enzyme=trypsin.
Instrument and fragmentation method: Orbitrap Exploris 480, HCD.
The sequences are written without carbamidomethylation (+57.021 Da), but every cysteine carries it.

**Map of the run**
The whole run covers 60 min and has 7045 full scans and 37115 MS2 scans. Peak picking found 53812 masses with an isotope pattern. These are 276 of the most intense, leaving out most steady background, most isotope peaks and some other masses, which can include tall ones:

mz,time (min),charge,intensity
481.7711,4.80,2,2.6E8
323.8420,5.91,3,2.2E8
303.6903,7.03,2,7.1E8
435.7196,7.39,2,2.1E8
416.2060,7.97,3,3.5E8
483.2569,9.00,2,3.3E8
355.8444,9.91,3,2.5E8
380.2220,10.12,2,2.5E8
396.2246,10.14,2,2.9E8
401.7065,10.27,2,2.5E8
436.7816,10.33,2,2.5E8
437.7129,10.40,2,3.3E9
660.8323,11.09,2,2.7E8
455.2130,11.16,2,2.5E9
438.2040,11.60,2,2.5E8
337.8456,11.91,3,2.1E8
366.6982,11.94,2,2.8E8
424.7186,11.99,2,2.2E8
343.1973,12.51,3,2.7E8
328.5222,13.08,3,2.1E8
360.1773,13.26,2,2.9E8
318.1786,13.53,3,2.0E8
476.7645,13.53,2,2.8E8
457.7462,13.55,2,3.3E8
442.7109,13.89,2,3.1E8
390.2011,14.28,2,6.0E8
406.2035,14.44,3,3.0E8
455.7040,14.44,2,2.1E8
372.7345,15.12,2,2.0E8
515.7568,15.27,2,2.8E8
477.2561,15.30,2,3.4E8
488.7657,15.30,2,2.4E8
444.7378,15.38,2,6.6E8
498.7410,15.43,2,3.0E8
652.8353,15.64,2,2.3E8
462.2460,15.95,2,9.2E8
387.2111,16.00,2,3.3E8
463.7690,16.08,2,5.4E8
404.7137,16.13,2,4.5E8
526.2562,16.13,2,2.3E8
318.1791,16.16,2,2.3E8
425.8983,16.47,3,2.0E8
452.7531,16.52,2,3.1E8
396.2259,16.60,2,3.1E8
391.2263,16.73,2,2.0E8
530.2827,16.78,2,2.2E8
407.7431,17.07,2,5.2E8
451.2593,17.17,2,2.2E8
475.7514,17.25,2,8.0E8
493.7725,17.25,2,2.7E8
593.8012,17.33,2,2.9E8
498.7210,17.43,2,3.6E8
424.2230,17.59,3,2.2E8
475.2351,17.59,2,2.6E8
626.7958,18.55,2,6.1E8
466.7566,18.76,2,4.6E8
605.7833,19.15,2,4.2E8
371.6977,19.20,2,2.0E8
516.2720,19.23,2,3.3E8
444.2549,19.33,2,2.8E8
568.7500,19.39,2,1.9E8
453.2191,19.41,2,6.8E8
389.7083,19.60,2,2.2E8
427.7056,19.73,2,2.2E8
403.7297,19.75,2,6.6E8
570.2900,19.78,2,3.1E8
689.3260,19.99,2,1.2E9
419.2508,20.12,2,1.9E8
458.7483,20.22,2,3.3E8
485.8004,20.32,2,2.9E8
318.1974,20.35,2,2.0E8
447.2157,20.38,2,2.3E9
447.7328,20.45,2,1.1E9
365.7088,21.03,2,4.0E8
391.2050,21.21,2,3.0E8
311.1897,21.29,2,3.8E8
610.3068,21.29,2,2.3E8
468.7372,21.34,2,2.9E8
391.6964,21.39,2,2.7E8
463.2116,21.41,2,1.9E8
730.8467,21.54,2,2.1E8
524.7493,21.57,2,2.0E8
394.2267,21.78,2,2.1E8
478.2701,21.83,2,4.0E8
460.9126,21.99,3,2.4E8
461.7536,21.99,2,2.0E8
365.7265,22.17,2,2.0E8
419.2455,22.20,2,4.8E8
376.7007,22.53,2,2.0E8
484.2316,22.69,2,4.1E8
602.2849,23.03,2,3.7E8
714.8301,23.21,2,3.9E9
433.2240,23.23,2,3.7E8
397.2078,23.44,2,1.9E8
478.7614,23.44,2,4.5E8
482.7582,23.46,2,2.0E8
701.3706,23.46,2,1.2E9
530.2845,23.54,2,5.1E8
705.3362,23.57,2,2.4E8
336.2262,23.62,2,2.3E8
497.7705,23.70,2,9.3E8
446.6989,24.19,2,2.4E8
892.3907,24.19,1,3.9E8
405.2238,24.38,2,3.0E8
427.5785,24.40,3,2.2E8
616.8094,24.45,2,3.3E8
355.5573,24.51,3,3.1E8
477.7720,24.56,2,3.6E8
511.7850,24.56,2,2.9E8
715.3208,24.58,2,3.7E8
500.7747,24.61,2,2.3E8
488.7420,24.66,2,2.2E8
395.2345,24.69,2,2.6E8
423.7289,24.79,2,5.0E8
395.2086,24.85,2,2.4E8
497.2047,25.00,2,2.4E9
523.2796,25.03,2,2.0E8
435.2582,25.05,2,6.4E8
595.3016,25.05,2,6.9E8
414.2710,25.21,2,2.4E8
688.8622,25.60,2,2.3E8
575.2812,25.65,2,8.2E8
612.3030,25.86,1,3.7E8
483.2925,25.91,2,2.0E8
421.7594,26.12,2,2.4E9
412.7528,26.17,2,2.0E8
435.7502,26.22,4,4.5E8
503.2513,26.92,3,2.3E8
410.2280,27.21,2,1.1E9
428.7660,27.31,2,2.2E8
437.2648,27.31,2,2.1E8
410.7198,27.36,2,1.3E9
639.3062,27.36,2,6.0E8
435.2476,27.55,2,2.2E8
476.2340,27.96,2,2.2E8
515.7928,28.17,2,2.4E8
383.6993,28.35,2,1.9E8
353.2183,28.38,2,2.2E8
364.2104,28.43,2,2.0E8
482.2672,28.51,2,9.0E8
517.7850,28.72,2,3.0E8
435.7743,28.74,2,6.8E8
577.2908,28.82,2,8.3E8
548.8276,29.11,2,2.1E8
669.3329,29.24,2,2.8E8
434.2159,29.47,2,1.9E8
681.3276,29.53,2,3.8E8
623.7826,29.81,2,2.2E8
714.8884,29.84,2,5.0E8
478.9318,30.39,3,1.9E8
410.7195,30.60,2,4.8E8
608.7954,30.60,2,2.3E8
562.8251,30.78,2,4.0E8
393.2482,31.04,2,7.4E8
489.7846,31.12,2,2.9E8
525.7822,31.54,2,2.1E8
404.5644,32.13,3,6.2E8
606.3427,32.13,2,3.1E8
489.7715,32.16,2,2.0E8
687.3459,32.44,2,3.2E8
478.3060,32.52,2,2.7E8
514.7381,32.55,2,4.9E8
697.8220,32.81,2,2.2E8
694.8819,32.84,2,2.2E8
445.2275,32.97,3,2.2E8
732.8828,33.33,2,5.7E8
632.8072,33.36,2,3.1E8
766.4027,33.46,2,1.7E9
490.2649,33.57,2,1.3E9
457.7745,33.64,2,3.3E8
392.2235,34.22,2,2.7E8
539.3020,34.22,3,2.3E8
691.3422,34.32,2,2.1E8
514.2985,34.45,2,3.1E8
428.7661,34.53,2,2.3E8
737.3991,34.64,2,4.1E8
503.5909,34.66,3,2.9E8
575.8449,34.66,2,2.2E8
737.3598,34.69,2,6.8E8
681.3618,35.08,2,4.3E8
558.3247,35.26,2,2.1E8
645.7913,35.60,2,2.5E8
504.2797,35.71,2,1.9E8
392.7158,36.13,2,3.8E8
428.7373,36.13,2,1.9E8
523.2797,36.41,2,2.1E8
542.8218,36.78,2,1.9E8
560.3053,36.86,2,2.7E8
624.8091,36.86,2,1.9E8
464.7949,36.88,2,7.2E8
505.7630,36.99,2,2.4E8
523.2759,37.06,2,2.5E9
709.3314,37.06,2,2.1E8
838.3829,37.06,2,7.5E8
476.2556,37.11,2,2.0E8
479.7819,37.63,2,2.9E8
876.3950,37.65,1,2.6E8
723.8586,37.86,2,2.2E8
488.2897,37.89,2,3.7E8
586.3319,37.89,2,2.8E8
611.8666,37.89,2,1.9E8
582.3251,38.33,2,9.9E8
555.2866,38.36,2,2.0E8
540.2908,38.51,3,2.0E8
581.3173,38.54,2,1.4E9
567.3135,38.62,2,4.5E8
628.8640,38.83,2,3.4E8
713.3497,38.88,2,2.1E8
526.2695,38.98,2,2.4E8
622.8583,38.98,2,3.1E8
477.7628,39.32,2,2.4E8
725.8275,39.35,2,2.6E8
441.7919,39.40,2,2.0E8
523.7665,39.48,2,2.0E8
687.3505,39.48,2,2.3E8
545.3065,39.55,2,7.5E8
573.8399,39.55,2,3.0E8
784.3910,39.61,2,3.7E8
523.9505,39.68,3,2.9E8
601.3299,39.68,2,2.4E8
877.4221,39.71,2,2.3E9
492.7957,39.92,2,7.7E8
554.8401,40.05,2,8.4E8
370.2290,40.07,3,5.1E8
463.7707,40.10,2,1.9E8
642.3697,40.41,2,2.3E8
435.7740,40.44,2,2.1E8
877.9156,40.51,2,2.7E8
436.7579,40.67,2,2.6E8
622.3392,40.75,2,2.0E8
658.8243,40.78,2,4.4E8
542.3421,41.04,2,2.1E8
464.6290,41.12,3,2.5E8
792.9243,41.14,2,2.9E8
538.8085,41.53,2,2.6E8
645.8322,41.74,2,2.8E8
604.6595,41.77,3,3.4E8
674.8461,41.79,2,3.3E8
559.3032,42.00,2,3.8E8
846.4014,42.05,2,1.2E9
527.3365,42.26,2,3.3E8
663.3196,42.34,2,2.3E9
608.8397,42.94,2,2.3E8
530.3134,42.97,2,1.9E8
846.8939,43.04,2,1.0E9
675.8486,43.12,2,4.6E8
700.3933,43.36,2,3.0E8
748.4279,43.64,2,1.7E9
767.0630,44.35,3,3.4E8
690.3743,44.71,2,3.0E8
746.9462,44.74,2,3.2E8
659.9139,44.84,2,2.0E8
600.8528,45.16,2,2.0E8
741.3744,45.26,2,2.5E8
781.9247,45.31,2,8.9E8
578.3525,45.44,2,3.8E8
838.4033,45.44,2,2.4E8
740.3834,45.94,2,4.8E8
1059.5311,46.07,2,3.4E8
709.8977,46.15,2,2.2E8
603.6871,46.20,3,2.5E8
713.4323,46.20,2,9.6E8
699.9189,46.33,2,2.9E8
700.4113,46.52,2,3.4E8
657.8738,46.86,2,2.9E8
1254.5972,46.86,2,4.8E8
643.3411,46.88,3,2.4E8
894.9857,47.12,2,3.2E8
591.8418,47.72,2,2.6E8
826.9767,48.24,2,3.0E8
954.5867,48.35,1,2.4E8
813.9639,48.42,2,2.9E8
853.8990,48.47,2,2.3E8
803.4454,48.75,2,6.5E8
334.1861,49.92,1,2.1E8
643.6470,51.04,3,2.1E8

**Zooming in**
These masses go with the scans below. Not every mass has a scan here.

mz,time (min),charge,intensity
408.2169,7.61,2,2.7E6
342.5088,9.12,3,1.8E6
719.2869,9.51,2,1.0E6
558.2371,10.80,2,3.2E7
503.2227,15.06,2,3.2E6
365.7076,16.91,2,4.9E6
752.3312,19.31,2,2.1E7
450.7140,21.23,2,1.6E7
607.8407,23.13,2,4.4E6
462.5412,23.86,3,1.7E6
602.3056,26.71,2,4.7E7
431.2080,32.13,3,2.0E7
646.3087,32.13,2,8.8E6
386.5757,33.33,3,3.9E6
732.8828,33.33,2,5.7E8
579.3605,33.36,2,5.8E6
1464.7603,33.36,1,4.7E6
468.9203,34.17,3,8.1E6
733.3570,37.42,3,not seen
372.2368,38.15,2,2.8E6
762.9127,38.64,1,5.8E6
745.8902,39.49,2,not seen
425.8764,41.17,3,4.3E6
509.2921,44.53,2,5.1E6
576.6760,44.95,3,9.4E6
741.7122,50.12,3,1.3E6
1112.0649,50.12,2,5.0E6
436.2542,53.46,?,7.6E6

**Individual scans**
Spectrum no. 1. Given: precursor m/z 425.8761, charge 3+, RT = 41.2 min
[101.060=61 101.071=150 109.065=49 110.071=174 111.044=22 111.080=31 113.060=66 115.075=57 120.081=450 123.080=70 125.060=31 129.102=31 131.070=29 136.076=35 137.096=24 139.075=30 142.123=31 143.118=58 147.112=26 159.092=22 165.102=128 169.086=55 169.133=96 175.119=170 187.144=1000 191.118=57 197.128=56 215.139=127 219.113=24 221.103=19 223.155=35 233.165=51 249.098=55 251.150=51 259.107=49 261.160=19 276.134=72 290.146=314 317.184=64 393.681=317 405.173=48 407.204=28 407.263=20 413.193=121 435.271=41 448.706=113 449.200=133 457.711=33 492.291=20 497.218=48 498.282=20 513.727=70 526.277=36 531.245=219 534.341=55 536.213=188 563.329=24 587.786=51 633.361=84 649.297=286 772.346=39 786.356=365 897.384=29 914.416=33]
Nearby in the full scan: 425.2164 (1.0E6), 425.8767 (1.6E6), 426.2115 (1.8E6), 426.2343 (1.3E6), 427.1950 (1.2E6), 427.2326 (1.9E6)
Candidates, best first:
* TLFQHLMDDR, 99%
Identified fragments: imm. Q 101.071; imm. H 110.071; imm. F 120.081; y1 175.119; a2 187.144; b2-H2O 197.128; b2 215.139; internal-HL-CO 223.155; internal-LF-CO 233.165; internal-HL 251.150; internal-LF 261.160; internal-FQ 276.134; y2 290.146; y6 2+ 393.681; y3 405.173; internal-FQH 413.193; y7-H2O 2+ 448.706; y7-NH3 2+ 449.200; y7 2+ 457.711; internal-HLMD 497.218; internal-LFQH 526.277; y8 2+ 531.245; y4 536.213; y9 2+ 587.786; y5 649.297; y6 786.356; y7-NH3 897.384; y7 914.416

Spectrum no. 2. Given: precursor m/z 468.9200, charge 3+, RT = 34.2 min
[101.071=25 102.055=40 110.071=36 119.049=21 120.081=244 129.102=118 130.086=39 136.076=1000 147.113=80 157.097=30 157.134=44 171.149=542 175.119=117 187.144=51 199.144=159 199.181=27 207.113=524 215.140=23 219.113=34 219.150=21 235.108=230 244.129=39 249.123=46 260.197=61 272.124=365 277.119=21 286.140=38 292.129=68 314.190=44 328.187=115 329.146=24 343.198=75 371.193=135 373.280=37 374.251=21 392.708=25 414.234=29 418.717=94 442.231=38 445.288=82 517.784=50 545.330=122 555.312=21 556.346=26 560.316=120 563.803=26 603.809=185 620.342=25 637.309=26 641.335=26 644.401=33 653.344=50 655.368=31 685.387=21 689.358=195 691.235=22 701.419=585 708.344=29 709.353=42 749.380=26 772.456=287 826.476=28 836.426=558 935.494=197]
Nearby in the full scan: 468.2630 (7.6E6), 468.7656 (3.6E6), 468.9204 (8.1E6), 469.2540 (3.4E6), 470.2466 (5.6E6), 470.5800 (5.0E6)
Candidates, best first:
* VVGDVVFEDAAKR, 99%
Identified fragments: imm. E 102.055; imm. F 120.081; a2 171.149; y1 175.119; b2 199.144; internal-VGD 272.124; a4 343.198; b4 371.193; y3 374.251; y7 2+ 418.717; y4 445.288; y9 2+ 517.784; y5 560.316; y11 2+ 603.809; y12 2+ 653.344; y6 689.358; y7 836.426; y8 935.494
Probable second peptide in the scan: YAGVGDIIK, 2+, precursor 468.26. Ions: y1 147.113; b2 235.108; y2 260.197; b3 292.129; y3 373.280; y5 545.330; y6 644.401; y7 701.419; y8 772.456

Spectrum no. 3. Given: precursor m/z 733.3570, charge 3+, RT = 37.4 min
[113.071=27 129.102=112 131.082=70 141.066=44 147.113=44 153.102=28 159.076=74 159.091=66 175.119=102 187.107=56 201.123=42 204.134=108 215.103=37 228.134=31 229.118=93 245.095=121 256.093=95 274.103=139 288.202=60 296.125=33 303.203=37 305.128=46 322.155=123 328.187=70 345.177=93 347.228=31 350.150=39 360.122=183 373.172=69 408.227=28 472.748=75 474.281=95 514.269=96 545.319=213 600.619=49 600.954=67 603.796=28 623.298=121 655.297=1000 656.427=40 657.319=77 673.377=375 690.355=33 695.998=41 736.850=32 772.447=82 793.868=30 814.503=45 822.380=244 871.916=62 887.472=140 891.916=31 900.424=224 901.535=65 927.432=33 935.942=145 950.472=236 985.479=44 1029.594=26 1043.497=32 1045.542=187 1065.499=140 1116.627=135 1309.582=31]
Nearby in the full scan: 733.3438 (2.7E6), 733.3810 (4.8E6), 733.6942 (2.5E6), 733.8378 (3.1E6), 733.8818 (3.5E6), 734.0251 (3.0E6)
Candidates, best first:
* LDVAGVGNHEFDEGRAELNR, 99%
Identified fragments: y1 175.119; a2 201.123; internal-VAG 228.134; b2 229.118; b3 328.187; y7 2+ 408.227; y8 2+ 472.748; y10 2+ 603.796; y18 3+ 657.319; y12 2+ 736.850; y13 2+ 793.868; y14 2+ 822.380; y15 2+ 871.916; y16-NH3 2+ 891.916; y16 2+ 900.424; y17-NH3 2+ 927.432; y17 2+ 935.942; y18 2+ 985.479
Probable second peptide in the scan: WYSQSGTPIVTVK, 2+, precursor 733.39. Ions: y1 147.113; y3 347.228; b2 350.150; y8 814.503; y9 901.535; y10 1029.594; y11 1116.627

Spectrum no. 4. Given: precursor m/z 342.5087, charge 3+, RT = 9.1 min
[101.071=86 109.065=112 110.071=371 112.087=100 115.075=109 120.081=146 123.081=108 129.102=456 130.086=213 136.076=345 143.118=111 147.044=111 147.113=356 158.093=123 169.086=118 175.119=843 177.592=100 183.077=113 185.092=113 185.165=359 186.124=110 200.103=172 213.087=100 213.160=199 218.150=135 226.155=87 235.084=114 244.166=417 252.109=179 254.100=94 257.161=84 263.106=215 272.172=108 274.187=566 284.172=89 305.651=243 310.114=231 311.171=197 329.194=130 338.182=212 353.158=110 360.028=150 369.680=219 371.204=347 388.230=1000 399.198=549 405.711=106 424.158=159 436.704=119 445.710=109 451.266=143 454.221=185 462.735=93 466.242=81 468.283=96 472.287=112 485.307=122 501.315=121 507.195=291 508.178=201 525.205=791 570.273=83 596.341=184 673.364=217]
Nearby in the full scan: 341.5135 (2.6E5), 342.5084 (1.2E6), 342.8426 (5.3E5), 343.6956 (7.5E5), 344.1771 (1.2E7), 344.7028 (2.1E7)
Candidates, best first:
* TNHGDINVR, 99%
Identified fragments: imm. H 110.071; imm. R-NH3 112.087; y1-NH3 158.093; y1 175.119; internal-NH 252.109; b5-H2O 2+ 254.100; y2-NH3 257.161; b5 2+ 263.106; y2 274.187; internal-HGD 310.114; b3 353.158; y3-NH3 371.204; y3 388.230; y7 2+ 405.711; internal-NHGD 424.158; y8-NH3 2+ 454.221; y8 2+ 462.735; y4 501.315; b5-H2O 507.195; b5-NH3 508.178; b5 525.205; y6 673.364

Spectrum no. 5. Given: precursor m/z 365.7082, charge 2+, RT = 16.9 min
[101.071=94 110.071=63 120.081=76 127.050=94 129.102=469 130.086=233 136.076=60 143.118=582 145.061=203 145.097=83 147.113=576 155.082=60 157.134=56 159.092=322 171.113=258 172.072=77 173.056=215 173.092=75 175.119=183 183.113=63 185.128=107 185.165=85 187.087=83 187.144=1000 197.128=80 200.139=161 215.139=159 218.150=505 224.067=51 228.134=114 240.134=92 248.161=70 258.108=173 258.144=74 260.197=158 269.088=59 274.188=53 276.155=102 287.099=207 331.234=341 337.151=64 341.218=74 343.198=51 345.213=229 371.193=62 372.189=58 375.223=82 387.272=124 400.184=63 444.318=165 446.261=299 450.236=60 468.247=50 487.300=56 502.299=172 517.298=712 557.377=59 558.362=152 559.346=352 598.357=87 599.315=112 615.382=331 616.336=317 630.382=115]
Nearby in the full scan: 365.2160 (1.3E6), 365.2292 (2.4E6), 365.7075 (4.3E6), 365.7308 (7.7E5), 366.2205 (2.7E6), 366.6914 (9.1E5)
Candidates, best first:
* N[Deamidated]GNILAK, 99%
Identified fragments: y1-H2O 129.102; y1-NH3 130.086; a2 145.061; y1 147.113; b2 173.056; y2-H2O 200.139; y2 218.150; b3-H2O 269.088; b3 287.099; y3 331.234; internal-NIL 341.218; a4 372.189; b4 400.184; y4 444.318; y5 558.362; y6-NH3 598.357; y6 615.382

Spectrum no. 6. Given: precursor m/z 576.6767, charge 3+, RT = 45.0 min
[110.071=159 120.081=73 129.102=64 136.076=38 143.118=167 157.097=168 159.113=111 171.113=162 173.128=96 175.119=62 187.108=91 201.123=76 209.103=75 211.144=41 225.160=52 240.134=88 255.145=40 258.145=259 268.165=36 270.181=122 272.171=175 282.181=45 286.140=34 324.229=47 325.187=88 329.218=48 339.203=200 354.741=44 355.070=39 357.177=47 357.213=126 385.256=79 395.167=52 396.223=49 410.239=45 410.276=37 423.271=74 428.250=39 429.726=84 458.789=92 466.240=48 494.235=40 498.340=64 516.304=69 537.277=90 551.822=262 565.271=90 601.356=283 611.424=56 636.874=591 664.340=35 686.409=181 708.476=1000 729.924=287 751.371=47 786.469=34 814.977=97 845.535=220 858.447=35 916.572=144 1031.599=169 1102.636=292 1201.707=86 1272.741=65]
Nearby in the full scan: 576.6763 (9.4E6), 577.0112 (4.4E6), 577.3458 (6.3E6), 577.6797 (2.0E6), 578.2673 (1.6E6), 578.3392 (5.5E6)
Candidates, best first:
* VGLSVAVADAHPLLIPR, 99%
Identified fragments: imm. H 110.071; a2 129.102; internal-GL-CO 143.118; b2 157.097; internal-SV-CO 159.113; internal-GL 171.113; internal-LS-CO 173.128; y1 175.119; internal-SV 187.108; internal-LS 201.123; internal-AH 209.103; internal-PL 211.144; internal-GLS-H2O 240.134; y2-NH3 255.145; internal-GLS 258.145; b3 270.181; y2 272.171; internal-VAD 286.140; internal-PLL 324.229; a4 329.218; b4-H2O 339.203; y6 2+ 354.741; internal-AVAD 357.177; b4 357.213; y3 385.256; internal-ADAH 395.167; y7 2+ 423.271; y8 2+ 458.789; y4 498.340; y9 2+ 516.304; y10 2+ 551.822; y11 2+ 601.356; y5 611.424; y12 2+ 636.874; y13 2+ 686.409; y6 708.476; y14 2+ 729.924; y15 2+ 786.469; y16 2+ 814.977; y7 845.535; y8 916.572; y9 1031.599; y10 1102.636; y11 1201.707; y12 1272.741

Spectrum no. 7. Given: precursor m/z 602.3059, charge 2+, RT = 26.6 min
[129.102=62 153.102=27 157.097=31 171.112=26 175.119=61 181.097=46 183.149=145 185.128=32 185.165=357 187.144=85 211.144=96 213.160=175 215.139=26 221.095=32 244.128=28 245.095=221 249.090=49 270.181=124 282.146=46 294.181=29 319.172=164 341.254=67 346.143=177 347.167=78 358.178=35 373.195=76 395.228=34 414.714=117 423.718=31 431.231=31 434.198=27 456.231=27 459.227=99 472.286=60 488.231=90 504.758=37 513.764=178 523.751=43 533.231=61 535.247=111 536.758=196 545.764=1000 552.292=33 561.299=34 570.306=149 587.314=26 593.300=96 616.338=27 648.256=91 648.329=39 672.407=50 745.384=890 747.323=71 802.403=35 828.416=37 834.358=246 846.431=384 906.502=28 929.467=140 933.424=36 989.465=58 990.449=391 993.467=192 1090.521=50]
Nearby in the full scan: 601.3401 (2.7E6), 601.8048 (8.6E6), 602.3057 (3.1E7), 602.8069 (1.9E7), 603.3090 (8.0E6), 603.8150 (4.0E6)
Candidates, best first:
* LPM[Oxidation]TPITDSGR, 99%
Identified fragments: y1 175.119; a2 183.149; internal-IT-CO 187.144; b2 211.144; internal-IT 215.139; internal-M[Oxidation]T-CO 221.095; internal-PM[Oxidation] 245.095; internal-M[Oxidation]T 249.090; b3-CH4SO 294.181; y3 319.172; internal-PM[Oxidation]T 346.143; b3 358.178; y7 2+ 373.195; b4-CH4SO 395.228; y8-H2O 2+ 414.714; y8 2+ 423.718; a4 431.231; y4 434.198; b4 459.227; y9-H2O 2+ 488.231; y10-CH4SO 2+ 513.764; y5 535.247; y10-H2O 2+ 536.758; y10 2+ 545.764; p-CH4SO 2+ 570.306; p-H2O 2+ 593.300; y6 648.329; y7 745.384; y8-H2O 828.416; y8 846.431; y9-CH4SO 929.467; y9 993.467; y10 1090.521

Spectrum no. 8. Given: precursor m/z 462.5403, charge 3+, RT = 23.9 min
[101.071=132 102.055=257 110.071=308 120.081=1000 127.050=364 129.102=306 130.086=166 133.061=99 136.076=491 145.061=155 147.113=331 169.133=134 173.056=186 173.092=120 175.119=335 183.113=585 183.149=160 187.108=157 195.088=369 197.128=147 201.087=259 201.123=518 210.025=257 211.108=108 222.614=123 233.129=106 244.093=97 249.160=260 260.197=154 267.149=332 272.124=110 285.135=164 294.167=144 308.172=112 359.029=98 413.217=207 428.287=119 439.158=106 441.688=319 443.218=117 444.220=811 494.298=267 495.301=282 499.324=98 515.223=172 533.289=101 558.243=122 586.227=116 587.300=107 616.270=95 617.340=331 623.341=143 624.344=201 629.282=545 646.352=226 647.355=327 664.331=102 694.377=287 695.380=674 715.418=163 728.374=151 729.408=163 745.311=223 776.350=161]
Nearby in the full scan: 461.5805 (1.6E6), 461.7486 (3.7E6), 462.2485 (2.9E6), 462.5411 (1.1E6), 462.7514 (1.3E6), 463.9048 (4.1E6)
Candidates, best first:
* GDALFHEGDPGDR, 99%
Identified fragments: imm. E 102.055; imm. H 110.071; imm. F 120.081; a2 145.061; b2 173.056; y1 175.119; y4 2+ 222.614; b3 244.093; internal-HEGD 439.158; y8 2+ 441.688; y4 444.220; y9 2+ 515.223; y6 616.270; y7 745.311
Probable second peptide in the scan: FFADMHR, 2+, precursor 462.21. Ions: y3 443.218; y4 558.243; y5 629.282; y6 776.350

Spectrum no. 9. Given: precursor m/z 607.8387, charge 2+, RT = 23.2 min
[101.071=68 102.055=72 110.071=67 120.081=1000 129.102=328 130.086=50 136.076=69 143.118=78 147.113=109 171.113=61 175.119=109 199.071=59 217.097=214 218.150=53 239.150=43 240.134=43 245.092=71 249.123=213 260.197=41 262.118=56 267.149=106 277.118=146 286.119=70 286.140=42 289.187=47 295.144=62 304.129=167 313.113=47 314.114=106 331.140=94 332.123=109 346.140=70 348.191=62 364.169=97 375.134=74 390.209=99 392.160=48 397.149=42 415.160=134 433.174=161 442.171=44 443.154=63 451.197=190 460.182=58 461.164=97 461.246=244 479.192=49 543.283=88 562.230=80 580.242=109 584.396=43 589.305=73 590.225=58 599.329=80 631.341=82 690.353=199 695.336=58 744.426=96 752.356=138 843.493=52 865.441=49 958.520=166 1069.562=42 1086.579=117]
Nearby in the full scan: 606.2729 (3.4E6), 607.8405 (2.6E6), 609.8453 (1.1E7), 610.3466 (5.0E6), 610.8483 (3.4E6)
Candidates, best first:
* KQDVLAAAEAAK, 99%
Identified fragments: imm. Q 101.071; imm. E 102.055; y1-H2O 129.102; y1-NH3 130.086; y1 147.113; y2 218.150; b2-H2O 239.150; b2-NH3 240.134; y3 289.187; y6-NH3 543.283; p-NH3 2+ 599.329; y7 631.341; y8 744.426; y9 843.493; y10 958.520; y11-NH3 1069.562; y11 1086.579

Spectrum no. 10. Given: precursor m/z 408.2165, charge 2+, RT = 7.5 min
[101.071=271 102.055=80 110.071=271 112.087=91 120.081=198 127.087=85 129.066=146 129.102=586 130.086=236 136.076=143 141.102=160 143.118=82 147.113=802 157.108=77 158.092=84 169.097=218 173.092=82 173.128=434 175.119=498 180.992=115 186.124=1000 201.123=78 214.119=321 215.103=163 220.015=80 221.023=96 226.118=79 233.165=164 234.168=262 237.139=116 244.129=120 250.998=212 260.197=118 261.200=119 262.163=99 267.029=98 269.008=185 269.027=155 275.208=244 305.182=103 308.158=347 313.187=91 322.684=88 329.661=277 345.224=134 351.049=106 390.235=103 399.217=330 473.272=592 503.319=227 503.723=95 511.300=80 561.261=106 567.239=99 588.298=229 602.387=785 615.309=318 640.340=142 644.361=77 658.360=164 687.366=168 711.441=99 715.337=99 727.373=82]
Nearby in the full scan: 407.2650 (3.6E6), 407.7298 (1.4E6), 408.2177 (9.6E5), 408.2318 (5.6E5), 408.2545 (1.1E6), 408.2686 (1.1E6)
Candidates, best first:
* GAVDPATGK, 85%
* none of these, 15%
Identified fragments: a2 101.071; b2 129.066; y1-H2O 129.102; y1-NH3 130.086; y1 147.113; y2-H2O 186.124; y5 2+ 237.139; y3 305.182; y5 473.272; y6 588.298; y7 687.366

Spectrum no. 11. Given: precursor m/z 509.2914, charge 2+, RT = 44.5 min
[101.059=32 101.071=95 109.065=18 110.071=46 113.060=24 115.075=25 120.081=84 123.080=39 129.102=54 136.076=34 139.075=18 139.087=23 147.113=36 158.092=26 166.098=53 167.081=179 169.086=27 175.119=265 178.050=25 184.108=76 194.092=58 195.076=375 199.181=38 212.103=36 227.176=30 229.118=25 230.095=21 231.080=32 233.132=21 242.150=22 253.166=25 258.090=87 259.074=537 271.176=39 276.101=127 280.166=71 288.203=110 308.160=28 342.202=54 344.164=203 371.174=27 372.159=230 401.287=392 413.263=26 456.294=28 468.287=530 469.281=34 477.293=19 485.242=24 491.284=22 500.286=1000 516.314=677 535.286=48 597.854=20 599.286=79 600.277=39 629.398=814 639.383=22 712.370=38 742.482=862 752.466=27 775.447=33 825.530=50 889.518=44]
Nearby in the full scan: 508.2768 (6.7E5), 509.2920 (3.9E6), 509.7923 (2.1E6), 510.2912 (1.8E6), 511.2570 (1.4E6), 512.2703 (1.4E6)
Candidates, best first:
* QM[Oxidation]ILDLLR, 99%
Identified fragments: a1 101.071; y1-NH3 158.092; y1 175.119; internal-IL-CO 199.181; b2-CH4SO 212.103; internal-IL 227.176; internal-LD 229.118; b2-H2O 258.090; b2-NH3 259.074; y2-NH3 271.176; b2 276.101; y2 288.203; internal-ILD 342.202; b3-H2O 371.174; b3-NH3 372.159; y3 401.287; p-CH4SO 2+ 477.293; b4-NH3 485.242; p-H2O 2+ 500.286; y4 516.314; b5-H2O 599.286; y5 629.398; b6-H2O 712.370; y6 742.482; y7 889.518

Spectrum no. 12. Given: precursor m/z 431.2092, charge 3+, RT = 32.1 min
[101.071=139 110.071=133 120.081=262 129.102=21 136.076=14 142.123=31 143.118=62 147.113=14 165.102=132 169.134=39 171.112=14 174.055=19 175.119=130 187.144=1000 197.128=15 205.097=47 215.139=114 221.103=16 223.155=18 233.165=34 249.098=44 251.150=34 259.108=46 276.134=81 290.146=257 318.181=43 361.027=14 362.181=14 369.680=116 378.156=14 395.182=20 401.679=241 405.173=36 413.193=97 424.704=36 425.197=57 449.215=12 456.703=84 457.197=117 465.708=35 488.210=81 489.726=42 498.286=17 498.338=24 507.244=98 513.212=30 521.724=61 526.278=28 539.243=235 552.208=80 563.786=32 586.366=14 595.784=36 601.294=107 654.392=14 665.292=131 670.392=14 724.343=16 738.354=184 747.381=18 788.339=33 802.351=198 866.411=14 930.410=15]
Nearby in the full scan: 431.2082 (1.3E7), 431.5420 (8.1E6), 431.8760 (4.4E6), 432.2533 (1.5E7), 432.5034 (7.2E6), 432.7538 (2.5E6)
Relative to scan 1, the neutral mass is about 16.00 Da heavier. The peaks in common include scan 1's b2, y1, y2 and y3. Shifted by that mass, divided by the ion's charge: that scan's y4 to 552.208, y5 to 665.292, y6 to 802.351, y6 2+ to 401.679, y7 to 930.410.
Candidates, best first:
* TLFQHLM[Oxidation]DDR, 99%
Identified fragments: imm. Q 101.071; imm. H 110.071; imm. F 120.081; y1 175.119; a2 187.144; b2-H2O 197.128; b2 215.139; internal-HL-CO 223.155; internal-HL 251.150; internal-FQ 276.134; y2 290.146; y6-CH4SO 2+ 369.680; y6 2+ 401.679; y3 405.173; internal-FQH 413.193; y7-H2O 2+ 456.703; y7-NH3 2+ 457.197; y7 2+ 465.708; y4-CH4SO 488.210; y8-CH4SO 2+ 507.244; internal-HLM[Oxidation]D 513.212; internal-LFQH 526.278; y8 2+ 539.243; y4 552.208; y9-CH4SO 2+ 563.786; y9 2+ 595.784; y5-CH4SO 601.294; y5 665.292; y6-CH4SO 738.354; y6 802.351; y7-CH4SO 866.411; y7 930.410

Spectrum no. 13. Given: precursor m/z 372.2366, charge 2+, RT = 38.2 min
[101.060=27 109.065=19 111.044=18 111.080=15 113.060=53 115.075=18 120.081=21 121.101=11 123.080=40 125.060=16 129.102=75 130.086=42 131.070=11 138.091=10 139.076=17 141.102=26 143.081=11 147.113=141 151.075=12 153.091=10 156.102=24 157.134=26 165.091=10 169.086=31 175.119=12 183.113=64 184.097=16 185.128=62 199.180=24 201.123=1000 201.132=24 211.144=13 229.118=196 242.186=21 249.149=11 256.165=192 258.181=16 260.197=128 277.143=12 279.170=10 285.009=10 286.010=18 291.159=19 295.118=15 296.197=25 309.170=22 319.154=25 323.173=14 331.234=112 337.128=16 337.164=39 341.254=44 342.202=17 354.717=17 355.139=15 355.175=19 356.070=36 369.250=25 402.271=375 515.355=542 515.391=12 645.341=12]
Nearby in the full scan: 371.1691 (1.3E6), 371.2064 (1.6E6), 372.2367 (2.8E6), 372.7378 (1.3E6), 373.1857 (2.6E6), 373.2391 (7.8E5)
Candidates, best first:
* DLIAALK, 99%
Identified fragments: y1-H2O 129.102; y1-NH3 130.086; internal-AA 143.081; y1 147.113; internal-IA-CO 157.134; internal-IA 185.128; a2 201.123; b2 229.118; y2-H2O 242.186; internal-IAA 256.165; y5 2+ 258.181; y2 260.197; y3 331.234; b3 342.202; internal-LIAA 369.250; y4 402.271; y5 515.355

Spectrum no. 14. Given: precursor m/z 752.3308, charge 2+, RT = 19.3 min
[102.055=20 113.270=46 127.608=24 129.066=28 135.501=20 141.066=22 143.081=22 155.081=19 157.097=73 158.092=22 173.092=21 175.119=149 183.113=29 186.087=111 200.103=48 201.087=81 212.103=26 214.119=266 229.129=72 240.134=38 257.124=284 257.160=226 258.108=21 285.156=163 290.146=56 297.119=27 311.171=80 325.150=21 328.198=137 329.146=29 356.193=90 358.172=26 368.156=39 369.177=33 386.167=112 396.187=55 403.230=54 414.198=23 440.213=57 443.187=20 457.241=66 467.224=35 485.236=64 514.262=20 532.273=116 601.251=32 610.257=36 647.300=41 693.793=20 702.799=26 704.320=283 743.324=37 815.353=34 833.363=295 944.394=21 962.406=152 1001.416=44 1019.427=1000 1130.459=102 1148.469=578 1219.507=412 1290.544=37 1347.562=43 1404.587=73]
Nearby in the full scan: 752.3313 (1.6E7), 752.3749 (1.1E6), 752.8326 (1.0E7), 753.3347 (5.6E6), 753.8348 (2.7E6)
Candidates, best first:
* VGGAAEGEEGDELDR, 99%
Identified fragments: imm. E 102.055; internal-GA 129.066; internal-AA 143.081; b2 157.097; y1-NH3 158.092; internal-AE-CO 173.092; y1 175.119; internal-GGA 186.087; internal-GAA 200.103; internal-AE 201.087; b3 214.119; internal-GGAA 257.124; a4 257.160; internal-AEG 258.108; b4 285.156; y2 290.146; a5 328.198; internal-GAAE 329.146; b5 356.193; y3 403.230; a6 457.241; b6-H2O 467.224; b6 485.236; y4-H2O 514.262; y4 532.273; y11-H2O 2+ 601.251; y11 2+ 610.257; y5 647.300; y14-H2O 2+ 693.793; y14 2+ 702.799; y6 704.320; p-H2O 2+ 743.324; y7-H2O 815.353; y7 833.363; y8-H2O 944.394; y8 962.406; y9-H2O 1001.416; y9 1019.427; y10-H2O 1130.459; y10 1148.469; y11 1219.507; y12 1290.544; y13 1347.562; y14 1404.587

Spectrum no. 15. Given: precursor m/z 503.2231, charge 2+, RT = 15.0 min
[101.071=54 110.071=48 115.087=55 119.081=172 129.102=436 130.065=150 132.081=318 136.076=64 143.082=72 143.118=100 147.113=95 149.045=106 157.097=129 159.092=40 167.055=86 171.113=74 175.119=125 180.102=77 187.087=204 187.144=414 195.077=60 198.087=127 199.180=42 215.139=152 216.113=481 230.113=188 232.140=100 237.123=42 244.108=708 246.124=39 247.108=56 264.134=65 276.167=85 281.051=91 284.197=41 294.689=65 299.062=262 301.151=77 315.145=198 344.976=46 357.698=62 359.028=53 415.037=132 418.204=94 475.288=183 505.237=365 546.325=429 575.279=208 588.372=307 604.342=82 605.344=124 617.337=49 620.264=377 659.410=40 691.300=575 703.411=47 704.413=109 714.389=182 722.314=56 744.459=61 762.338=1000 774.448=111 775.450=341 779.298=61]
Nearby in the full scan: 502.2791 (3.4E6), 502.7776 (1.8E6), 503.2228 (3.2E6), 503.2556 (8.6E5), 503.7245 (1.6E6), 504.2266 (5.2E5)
Candidates, best first:
* GWAADSGEGR, 99%
Identified fragments: imm. W 159.092; y1 175.119; a2 216.113; y2 232.140; b2 244.108; b3 315.145; y4 418.204; y5 505.237; y6 620.264; y7 691.300; y8 762.338
Probable second peptide in the scan: TQAVTSQIR, 2+, precursor 502.28. Ions: b2 230.113; b3 301.151; y5 604.342; y6 703.411; y7 774.448

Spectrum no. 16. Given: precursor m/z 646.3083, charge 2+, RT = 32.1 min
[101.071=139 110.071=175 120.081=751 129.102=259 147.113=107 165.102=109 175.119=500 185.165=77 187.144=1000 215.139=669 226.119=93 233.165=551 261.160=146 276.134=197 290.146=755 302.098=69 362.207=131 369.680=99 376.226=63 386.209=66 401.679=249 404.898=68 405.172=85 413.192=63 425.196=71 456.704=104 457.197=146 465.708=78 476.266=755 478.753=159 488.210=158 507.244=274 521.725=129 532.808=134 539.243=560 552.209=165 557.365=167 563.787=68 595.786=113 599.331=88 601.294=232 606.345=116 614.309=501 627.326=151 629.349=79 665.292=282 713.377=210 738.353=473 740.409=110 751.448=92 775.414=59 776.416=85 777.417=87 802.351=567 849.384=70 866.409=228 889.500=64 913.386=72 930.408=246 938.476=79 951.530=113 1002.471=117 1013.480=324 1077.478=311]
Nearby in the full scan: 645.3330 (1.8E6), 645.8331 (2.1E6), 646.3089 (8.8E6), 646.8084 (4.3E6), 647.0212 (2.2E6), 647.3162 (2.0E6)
Same neutral mass as scan 12, at another charge and at about the same time. Shared peaks include that scan's y4, y5, y6, y6 2+, y7, y7 2+, y8 2+ and y9 2+.
Candidates, best first:
* TLFQHLM[Oxidation]DDR, 99%
Identified fragments: imm. Q 101.071; imm. H 110.071; imm. F 120.081; y1 175.119; a2 187.144; b2 215.139; internal-LF-CO 233.165; internal-LF 261.160; internal-FQ 276.134; y2 290.146; b3 362.207; y6-CH4SO 2+ 369.680; y6 2+ 401.679; y3 405.172; internal-FQH 413.192; y7-H2O 2+ 456.704; y7-NH3 2+ 457.197; y7 2+ 465.708; y4-CH4SO 488.210; y8-CH4SO 2+ 507.244; y8 2+ 539.243; y4 552.209; y9-CH4SO 2+ 563.787; y9 2+ 595.786; a5 599.331; y5-CH4SO 601.294; p-CH4SO 2+ 614.309; b5 627.326; y5 665.292; y6-CH4SO 738.353; b6 740.409; y6 802.351; y7-CH4SO 866.409; y7-NH3 913.386; y7 930.408; b8-CH4SO 938.476; b8 1002.471; y8-CH4SO 1013.480; y8 1077.478

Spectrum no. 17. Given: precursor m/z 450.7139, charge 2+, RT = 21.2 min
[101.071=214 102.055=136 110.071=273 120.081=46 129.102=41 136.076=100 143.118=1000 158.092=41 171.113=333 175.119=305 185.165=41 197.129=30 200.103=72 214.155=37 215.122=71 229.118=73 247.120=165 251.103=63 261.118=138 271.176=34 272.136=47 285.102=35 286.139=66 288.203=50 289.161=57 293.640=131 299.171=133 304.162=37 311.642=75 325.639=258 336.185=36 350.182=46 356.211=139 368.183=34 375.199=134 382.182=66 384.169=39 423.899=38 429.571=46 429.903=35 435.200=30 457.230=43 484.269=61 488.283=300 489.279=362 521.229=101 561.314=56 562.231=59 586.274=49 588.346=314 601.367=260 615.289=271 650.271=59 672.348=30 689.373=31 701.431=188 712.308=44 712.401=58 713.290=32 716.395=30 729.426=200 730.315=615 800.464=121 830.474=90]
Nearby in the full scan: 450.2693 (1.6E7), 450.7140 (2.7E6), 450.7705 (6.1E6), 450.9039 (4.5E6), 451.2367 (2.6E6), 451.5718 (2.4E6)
Candidates, best first: no confident match
Several fragments fit a peptide of similar m/z: HM[Oxidation]VHELVSNLR, 3+, precursor 450.90. Ions: y1 175.119; b2 285.102; y2 288.203; b3 384.169; y4 489.279; b4 521.229; y5 588.346; b5 650.271; y6 701.431; y7 830.474

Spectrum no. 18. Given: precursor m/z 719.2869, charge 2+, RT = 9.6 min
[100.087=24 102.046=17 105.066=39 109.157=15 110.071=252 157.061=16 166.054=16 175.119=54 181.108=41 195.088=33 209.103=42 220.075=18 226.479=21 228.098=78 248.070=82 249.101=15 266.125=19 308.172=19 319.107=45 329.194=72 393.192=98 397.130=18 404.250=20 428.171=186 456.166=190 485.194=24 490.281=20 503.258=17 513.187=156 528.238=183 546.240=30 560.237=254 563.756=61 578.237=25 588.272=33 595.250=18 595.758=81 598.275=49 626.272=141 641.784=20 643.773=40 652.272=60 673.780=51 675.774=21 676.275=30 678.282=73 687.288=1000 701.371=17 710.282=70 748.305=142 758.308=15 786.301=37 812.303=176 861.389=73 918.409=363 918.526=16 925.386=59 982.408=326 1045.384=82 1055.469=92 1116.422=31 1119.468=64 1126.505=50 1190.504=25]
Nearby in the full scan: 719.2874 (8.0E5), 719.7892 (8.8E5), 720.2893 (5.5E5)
Candidates, best first:
* SCAHGICGSDAM[Oxidation]R, 99%
Identified fragments: imm. H 110.071; y1 175.119; internal-AH-CO 181.108; internal-HG 195.088; internal-AH 209.103; a2 220.075; b2 248.070; internal-AHG 266.125; internal-HGI 308.172; b3 319.107; y3-CH4SO 329.194; y3 393.192; a4 428.171; b4 456.166; a5 485.194; b5 513.187; y10-CH4SO 2+ 528.238; y10 2+ 560.237; y11-CH4SO 2+ 563.756; y6-CH4SO 588.272; y5 595.250; y11 2+ 595.758; a6 598.275; b6 626.272; y12-CH4SO 2+ 643.773; y6 652.272; y12 2+ 675.774; y12 2+ isotope 676.275; p-CH4SO 2+ 687.288; p-H2O 2+ 710.282; y7-CH4SO 748.305; a7 758.308; b7 786.301; y7 812.303; y8-CH4SO 861.389; y9-CH4SO 918.409; y8 925.386; y9 982.408; b10 1045.384; y10-CH4SO 1055.469; b11 1116.422; y10 1119.468; y11-CH4SO 1126.505; y11 1190.504

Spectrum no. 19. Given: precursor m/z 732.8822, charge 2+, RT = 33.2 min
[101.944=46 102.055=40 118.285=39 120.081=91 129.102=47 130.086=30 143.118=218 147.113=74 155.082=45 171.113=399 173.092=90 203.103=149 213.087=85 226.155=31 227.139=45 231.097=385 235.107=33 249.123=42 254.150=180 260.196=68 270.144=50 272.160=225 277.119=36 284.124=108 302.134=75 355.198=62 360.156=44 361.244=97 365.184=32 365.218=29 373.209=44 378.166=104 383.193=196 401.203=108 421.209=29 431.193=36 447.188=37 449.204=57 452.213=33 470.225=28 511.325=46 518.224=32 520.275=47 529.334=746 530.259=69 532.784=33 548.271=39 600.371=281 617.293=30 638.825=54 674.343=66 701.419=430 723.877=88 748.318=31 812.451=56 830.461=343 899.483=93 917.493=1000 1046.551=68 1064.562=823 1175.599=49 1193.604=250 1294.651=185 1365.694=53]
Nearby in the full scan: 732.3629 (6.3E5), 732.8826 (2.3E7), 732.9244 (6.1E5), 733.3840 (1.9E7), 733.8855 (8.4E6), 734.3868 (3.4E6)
Candidates, best first:
* VATEFSETAPATLK, 99%
Identified fragments: imm. E 102.055; imm. F 120.081; y1-H2O 129.102; y1-NH3 130.086; a2 143.118; y1 147.113; internal-AT-H2O 155.082; b2 171.113; internal-AT 173.092; internal-TE-CO 203.103; internal-TE-H2O 213.087; internal-TE 231.097; internal-FS 235.107; internal-EF-CO 249.123; b3-H2O 254.150; y2 260.196; internal-TAP 270.144; b3 272.160; internal-EF 277.119; internal-ATE-H2O 284.124; internal-ATE 302.134; internal-TEF-H2O 360.156; y3 361.244; a4 373.209; internal-TEF 378.166; b4-H2O 383.193; b4 401.203; internal-ATEF 449.204; y5-H2O 511.325; a5 520.275; y5 529.334; b5-H2O 530.259; y10 2+ 532.784; b5 548.271; y6 600.371; b6-H2O 617.293; y12-H2O 2+ 638.825; y13-H2O 2+ 674.343; y7 701.419; p-H2O 2+ 723.877; y8-H2O 812.451; y8 830.461; y9-H2O 899.483; y9 917.493; y10-H2O 1046.551; y10 1064.562; y11-H2O 1175.599; y11 1193.604; y12 1294.651; y13 1365.694

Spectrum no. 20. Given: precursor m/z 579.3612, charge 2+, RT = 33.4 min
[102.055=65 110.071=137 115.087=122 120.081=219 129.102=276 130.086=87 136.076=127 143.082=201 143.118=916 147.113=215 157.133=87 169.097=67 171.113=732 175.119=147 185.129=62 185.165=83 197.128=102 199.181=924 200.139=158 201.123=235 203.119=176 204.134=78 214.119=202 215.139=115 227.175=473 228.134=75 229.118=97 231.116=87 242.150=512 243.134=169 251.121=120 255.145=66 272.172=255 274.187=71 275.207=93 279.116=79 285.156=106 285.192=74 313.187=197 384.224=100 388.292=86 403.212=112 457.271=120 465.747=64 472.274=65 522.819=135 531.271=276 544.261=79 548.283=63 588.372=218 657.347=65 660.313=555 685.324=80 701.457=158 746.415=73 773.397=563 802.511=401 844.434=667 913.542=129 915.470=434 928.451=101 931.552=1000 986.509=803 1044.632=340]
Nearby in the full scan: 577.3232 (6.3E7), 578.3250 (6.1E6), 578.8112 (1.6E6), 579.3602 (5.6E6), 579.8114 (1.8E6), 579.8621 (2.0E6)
Candidates, best first:
* ILETLAEIKK, 99%
Identified fragments: imm. E 102.055; y1-H2O 129.102; y1-NH3 130.086; y1 147.113; a2 199.181; b2 227.175; y2 275.207; y3 388.292; b4 457.271; y9 2+ 522.819; y5 588.372; y6 701.457; y7 802.511; y8-H2O 913.542; y8 931.552; y9 1044.632
Probable second peptide in the scan: AVAAALEQMPR, 2+, precursor 578.81. Ions: b2 171.113; y1 175.119; b3 242.150; y2 272.172; b4 313.187; b5 384.224; y3 403.212; y4 531.271; y5 660.313; y6 773.397; y7 844.434; y8 915.470; y9 986.509

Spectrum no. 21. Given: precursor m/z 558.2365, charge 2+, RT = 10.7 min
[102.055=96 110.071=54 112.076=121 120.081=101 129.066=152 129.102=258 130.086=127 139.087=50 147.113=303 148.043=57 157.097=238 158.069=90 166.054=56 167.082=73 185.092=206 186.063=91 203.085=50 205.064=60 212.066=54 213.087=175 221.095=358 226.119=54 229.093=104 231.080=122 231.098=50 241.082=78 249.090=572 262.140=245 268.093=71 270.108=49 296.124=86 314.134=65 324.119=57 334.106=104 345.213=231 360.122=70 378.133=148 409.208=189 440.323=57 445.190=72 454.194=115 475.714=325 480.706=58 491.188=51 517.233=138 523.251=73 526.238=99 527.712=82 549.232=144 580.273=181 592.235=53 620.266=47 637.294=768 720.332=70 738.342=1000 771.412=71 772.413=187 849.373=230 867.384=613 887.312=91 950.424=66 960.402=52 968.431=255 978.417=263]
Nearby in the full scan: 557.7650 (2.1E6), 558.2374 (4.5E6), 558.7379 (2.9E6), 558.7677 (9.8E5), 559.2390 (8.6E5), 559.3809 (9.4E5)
Candidates, best first:
* M[Oxidation]TETGGNFDK, 99%
Identified fragments: imm. E 102.055; imm. F 120.081; y1-H2O 129.102; y1-NH3 130.086; y1 147.113; b2-CH4SO 185.092; internal-TE-H2O 213.087; a2 221.095; internal-GGN 229.093; b2-H2O 231.080; internal-TE 231.098; b2 249.090; y2 262.140; b3-CH4SO 314.134; b3-H2O 360.122; b3 378.133; y3 409.208; y9-H2O 2+ 475.714; y4 523.251; p-CH4SO 2+ 526.238; p-H2O 2+ 549.232; y5 580.273; y6-NH3 620.266; y6 637.294; y7-H2O 720.332; y7 738.342; y8-H2O 849.373; y8 867.384; y9-H2O 950.424; y9 968.431

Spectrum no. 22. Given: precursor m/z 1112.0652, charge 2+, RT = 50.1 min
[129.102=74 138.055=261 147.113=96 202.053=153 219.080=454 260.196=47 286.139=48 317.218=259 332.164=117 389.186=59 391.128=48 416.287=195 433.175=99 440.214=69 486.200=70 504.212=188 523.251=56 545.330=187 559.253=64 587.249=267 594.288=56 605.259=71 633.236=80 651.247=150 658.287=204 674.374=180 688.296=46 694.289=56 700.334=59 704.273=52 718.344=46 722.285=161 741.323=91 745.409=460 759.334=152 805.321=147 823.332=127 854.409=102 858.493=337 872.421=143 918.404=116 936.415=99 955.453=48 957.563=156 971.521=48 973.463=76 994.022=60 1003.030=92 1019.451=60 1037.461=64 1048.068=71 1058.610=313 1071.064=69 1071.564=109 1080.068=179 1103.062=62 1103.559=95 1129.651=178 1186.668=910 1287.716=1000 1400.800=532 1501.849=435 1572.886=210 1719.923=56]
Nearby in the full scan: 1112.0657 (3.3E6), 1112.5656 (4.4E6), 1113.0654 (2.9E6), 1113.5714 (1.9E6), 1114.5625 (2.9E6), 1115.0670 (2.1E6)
Candidates, best first:
* AM[Oxidation]LGDM[Oxidation]ATLTGATVIAEEVGLK, 99%
Identified fragments: y1-H2O 129.102; y1 147.113; b2 219.080; y2 260.196; internal-LGD 286.139; y3 317.218; b3 332.164; b4 389.186; internal-GDM[Oxidation]A 391.128; y4 416.287; internal-M[Oxidation]LGD 433.175; b5-CH4SO 440.214; b5-H2O 486.200; b5 504.212; y5 545.330; b6-CH4SO 587.249; b6-H2O 633.236; b6 651.247; b7-CH4SO 658.287; y6 674.374; a7 694.289; b7-H2O 704.273; b7 722.285; y7 745.409; b8-CH4SO 759.334; b8-H2O 805.321; b8 823.332; y8 858.493; b9-CH4SO 872.421; b9-H2O 918.404; b9 936.415; y9 957.563; b10-CH4SO 973.463; y20-H2O 2+ 994.022; y20 2+ 1003.030; b10-H2O 1019.451; b10 1037.461; y10 1058.610; p-CH4SO 2+ 1080.068; p-H2O 2+ 1103.062; p-NH3 2+ 1103.559; y11 1129.651; y12 1186.668; y13 1287.716; y14 1400.800; y15 1501.849; y16 1572.886; y17 1719.923

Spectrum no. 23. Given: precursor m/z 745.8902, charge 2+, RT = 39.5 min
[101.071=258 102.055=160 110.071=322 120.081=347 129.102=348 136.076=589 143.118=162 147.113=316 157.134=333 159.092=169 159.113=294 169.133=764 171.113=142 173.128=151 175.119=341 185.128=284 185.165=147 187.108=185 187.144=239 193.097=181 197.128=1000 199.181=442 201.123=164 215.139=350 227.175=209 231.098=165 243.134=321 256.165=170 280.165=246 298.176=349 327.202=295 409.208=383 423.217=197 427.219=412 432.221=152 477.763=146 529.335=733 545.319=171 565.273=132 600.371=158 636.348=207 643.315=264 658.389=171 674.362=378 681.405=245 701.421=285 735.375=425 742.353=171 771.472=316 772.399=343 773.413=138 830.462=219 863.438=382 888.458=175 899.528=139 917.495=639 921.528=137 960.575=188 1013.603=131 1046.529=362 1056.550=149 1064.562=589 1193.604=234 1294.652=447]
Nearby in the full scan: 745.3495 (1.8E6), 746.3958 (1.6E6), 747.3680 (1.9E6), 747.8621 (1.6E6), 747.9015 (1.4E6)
Compared with scan 19, the neutral mass is about 26.02 Da heavier. Recurring here: that scan's y5, y6, y7, y8, y9, y10, y11 and y12. Moved by the same mass: scan 19's b2 to 197.128, b3 to 298.176, b4 to 427.219.
Candidates, best first:
* [Delta:H(2)C(2)]-VATEFSETAPATLK, 85%
* none of these, 15%
Identified fragments: imm. E 102.055; imm. F 120.081; y1-H2O 129.102; y1 147.113; a2 169.133; b2 197.128; b3-H2O 280.165; b3 298.176; b4-H2O 409.208; b4 427.219; y5 529.335; y6 600.371; b6-H2O 643.315; y7 701.421; y8 830.462; y9 917.495; y10 1064.562; y11 1193.604; y12 1294.652

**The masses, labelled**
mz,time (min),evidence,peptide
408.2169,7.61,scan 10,GAVDPATGK
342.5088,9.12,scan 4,TNHGDINVR
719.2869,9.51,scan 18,SCAHGICGSDAM[Oxidation]R
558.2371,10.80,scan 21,M[Oxidation]TETGGNFDK
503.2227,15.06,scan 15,GWAADSGEGR
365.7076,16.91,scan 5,N[Deamidated]GNILAK
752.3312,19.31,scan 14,VGGAAEGEEGDELDR
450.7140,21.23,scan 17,unknown
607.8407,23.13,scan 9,KQDVLAAAEAAK
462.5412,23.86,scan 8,GDALFHEGDPGDR
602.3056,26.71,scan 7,LPM[Oxidation]TPITDSGR
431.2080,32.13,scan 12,TLFQHLM[Oxidation]DDR
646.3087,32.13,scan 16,TLFQHLM[Oxidation]DDR
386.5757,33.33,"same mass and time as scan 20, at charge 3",ILETLAEIKK
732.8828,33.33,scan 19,VATEFSETAPATLK
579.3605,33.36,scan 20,ILETLAEIKK
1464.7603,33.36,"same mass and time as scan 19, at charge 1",VATEFSETAPATLK
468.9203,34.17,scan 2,VVGDVVFEDAAKR
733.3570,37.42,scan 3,LDVAGVGNHEFDEGRAELNR
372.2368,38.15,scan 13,DLIAALK
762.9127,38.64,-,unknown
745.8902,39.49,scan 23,[Delta:H(2)C(2)]-VATEFSETAPATLK
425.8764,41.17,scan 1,TLFQHLMDDR
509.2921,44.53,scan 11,QM[Oxidation]ILDLLR
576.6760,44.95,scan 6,VGLSVAVADAHPLLIPR
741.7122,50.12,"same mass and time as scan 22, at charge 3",AM[Oxidation]LGDM[Oxidation]ATLTGATVIAEEVGLK
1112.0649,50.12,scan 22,AM[Oxidation]LGDM[Oxidation]ATLTGATVIAEEVGLK
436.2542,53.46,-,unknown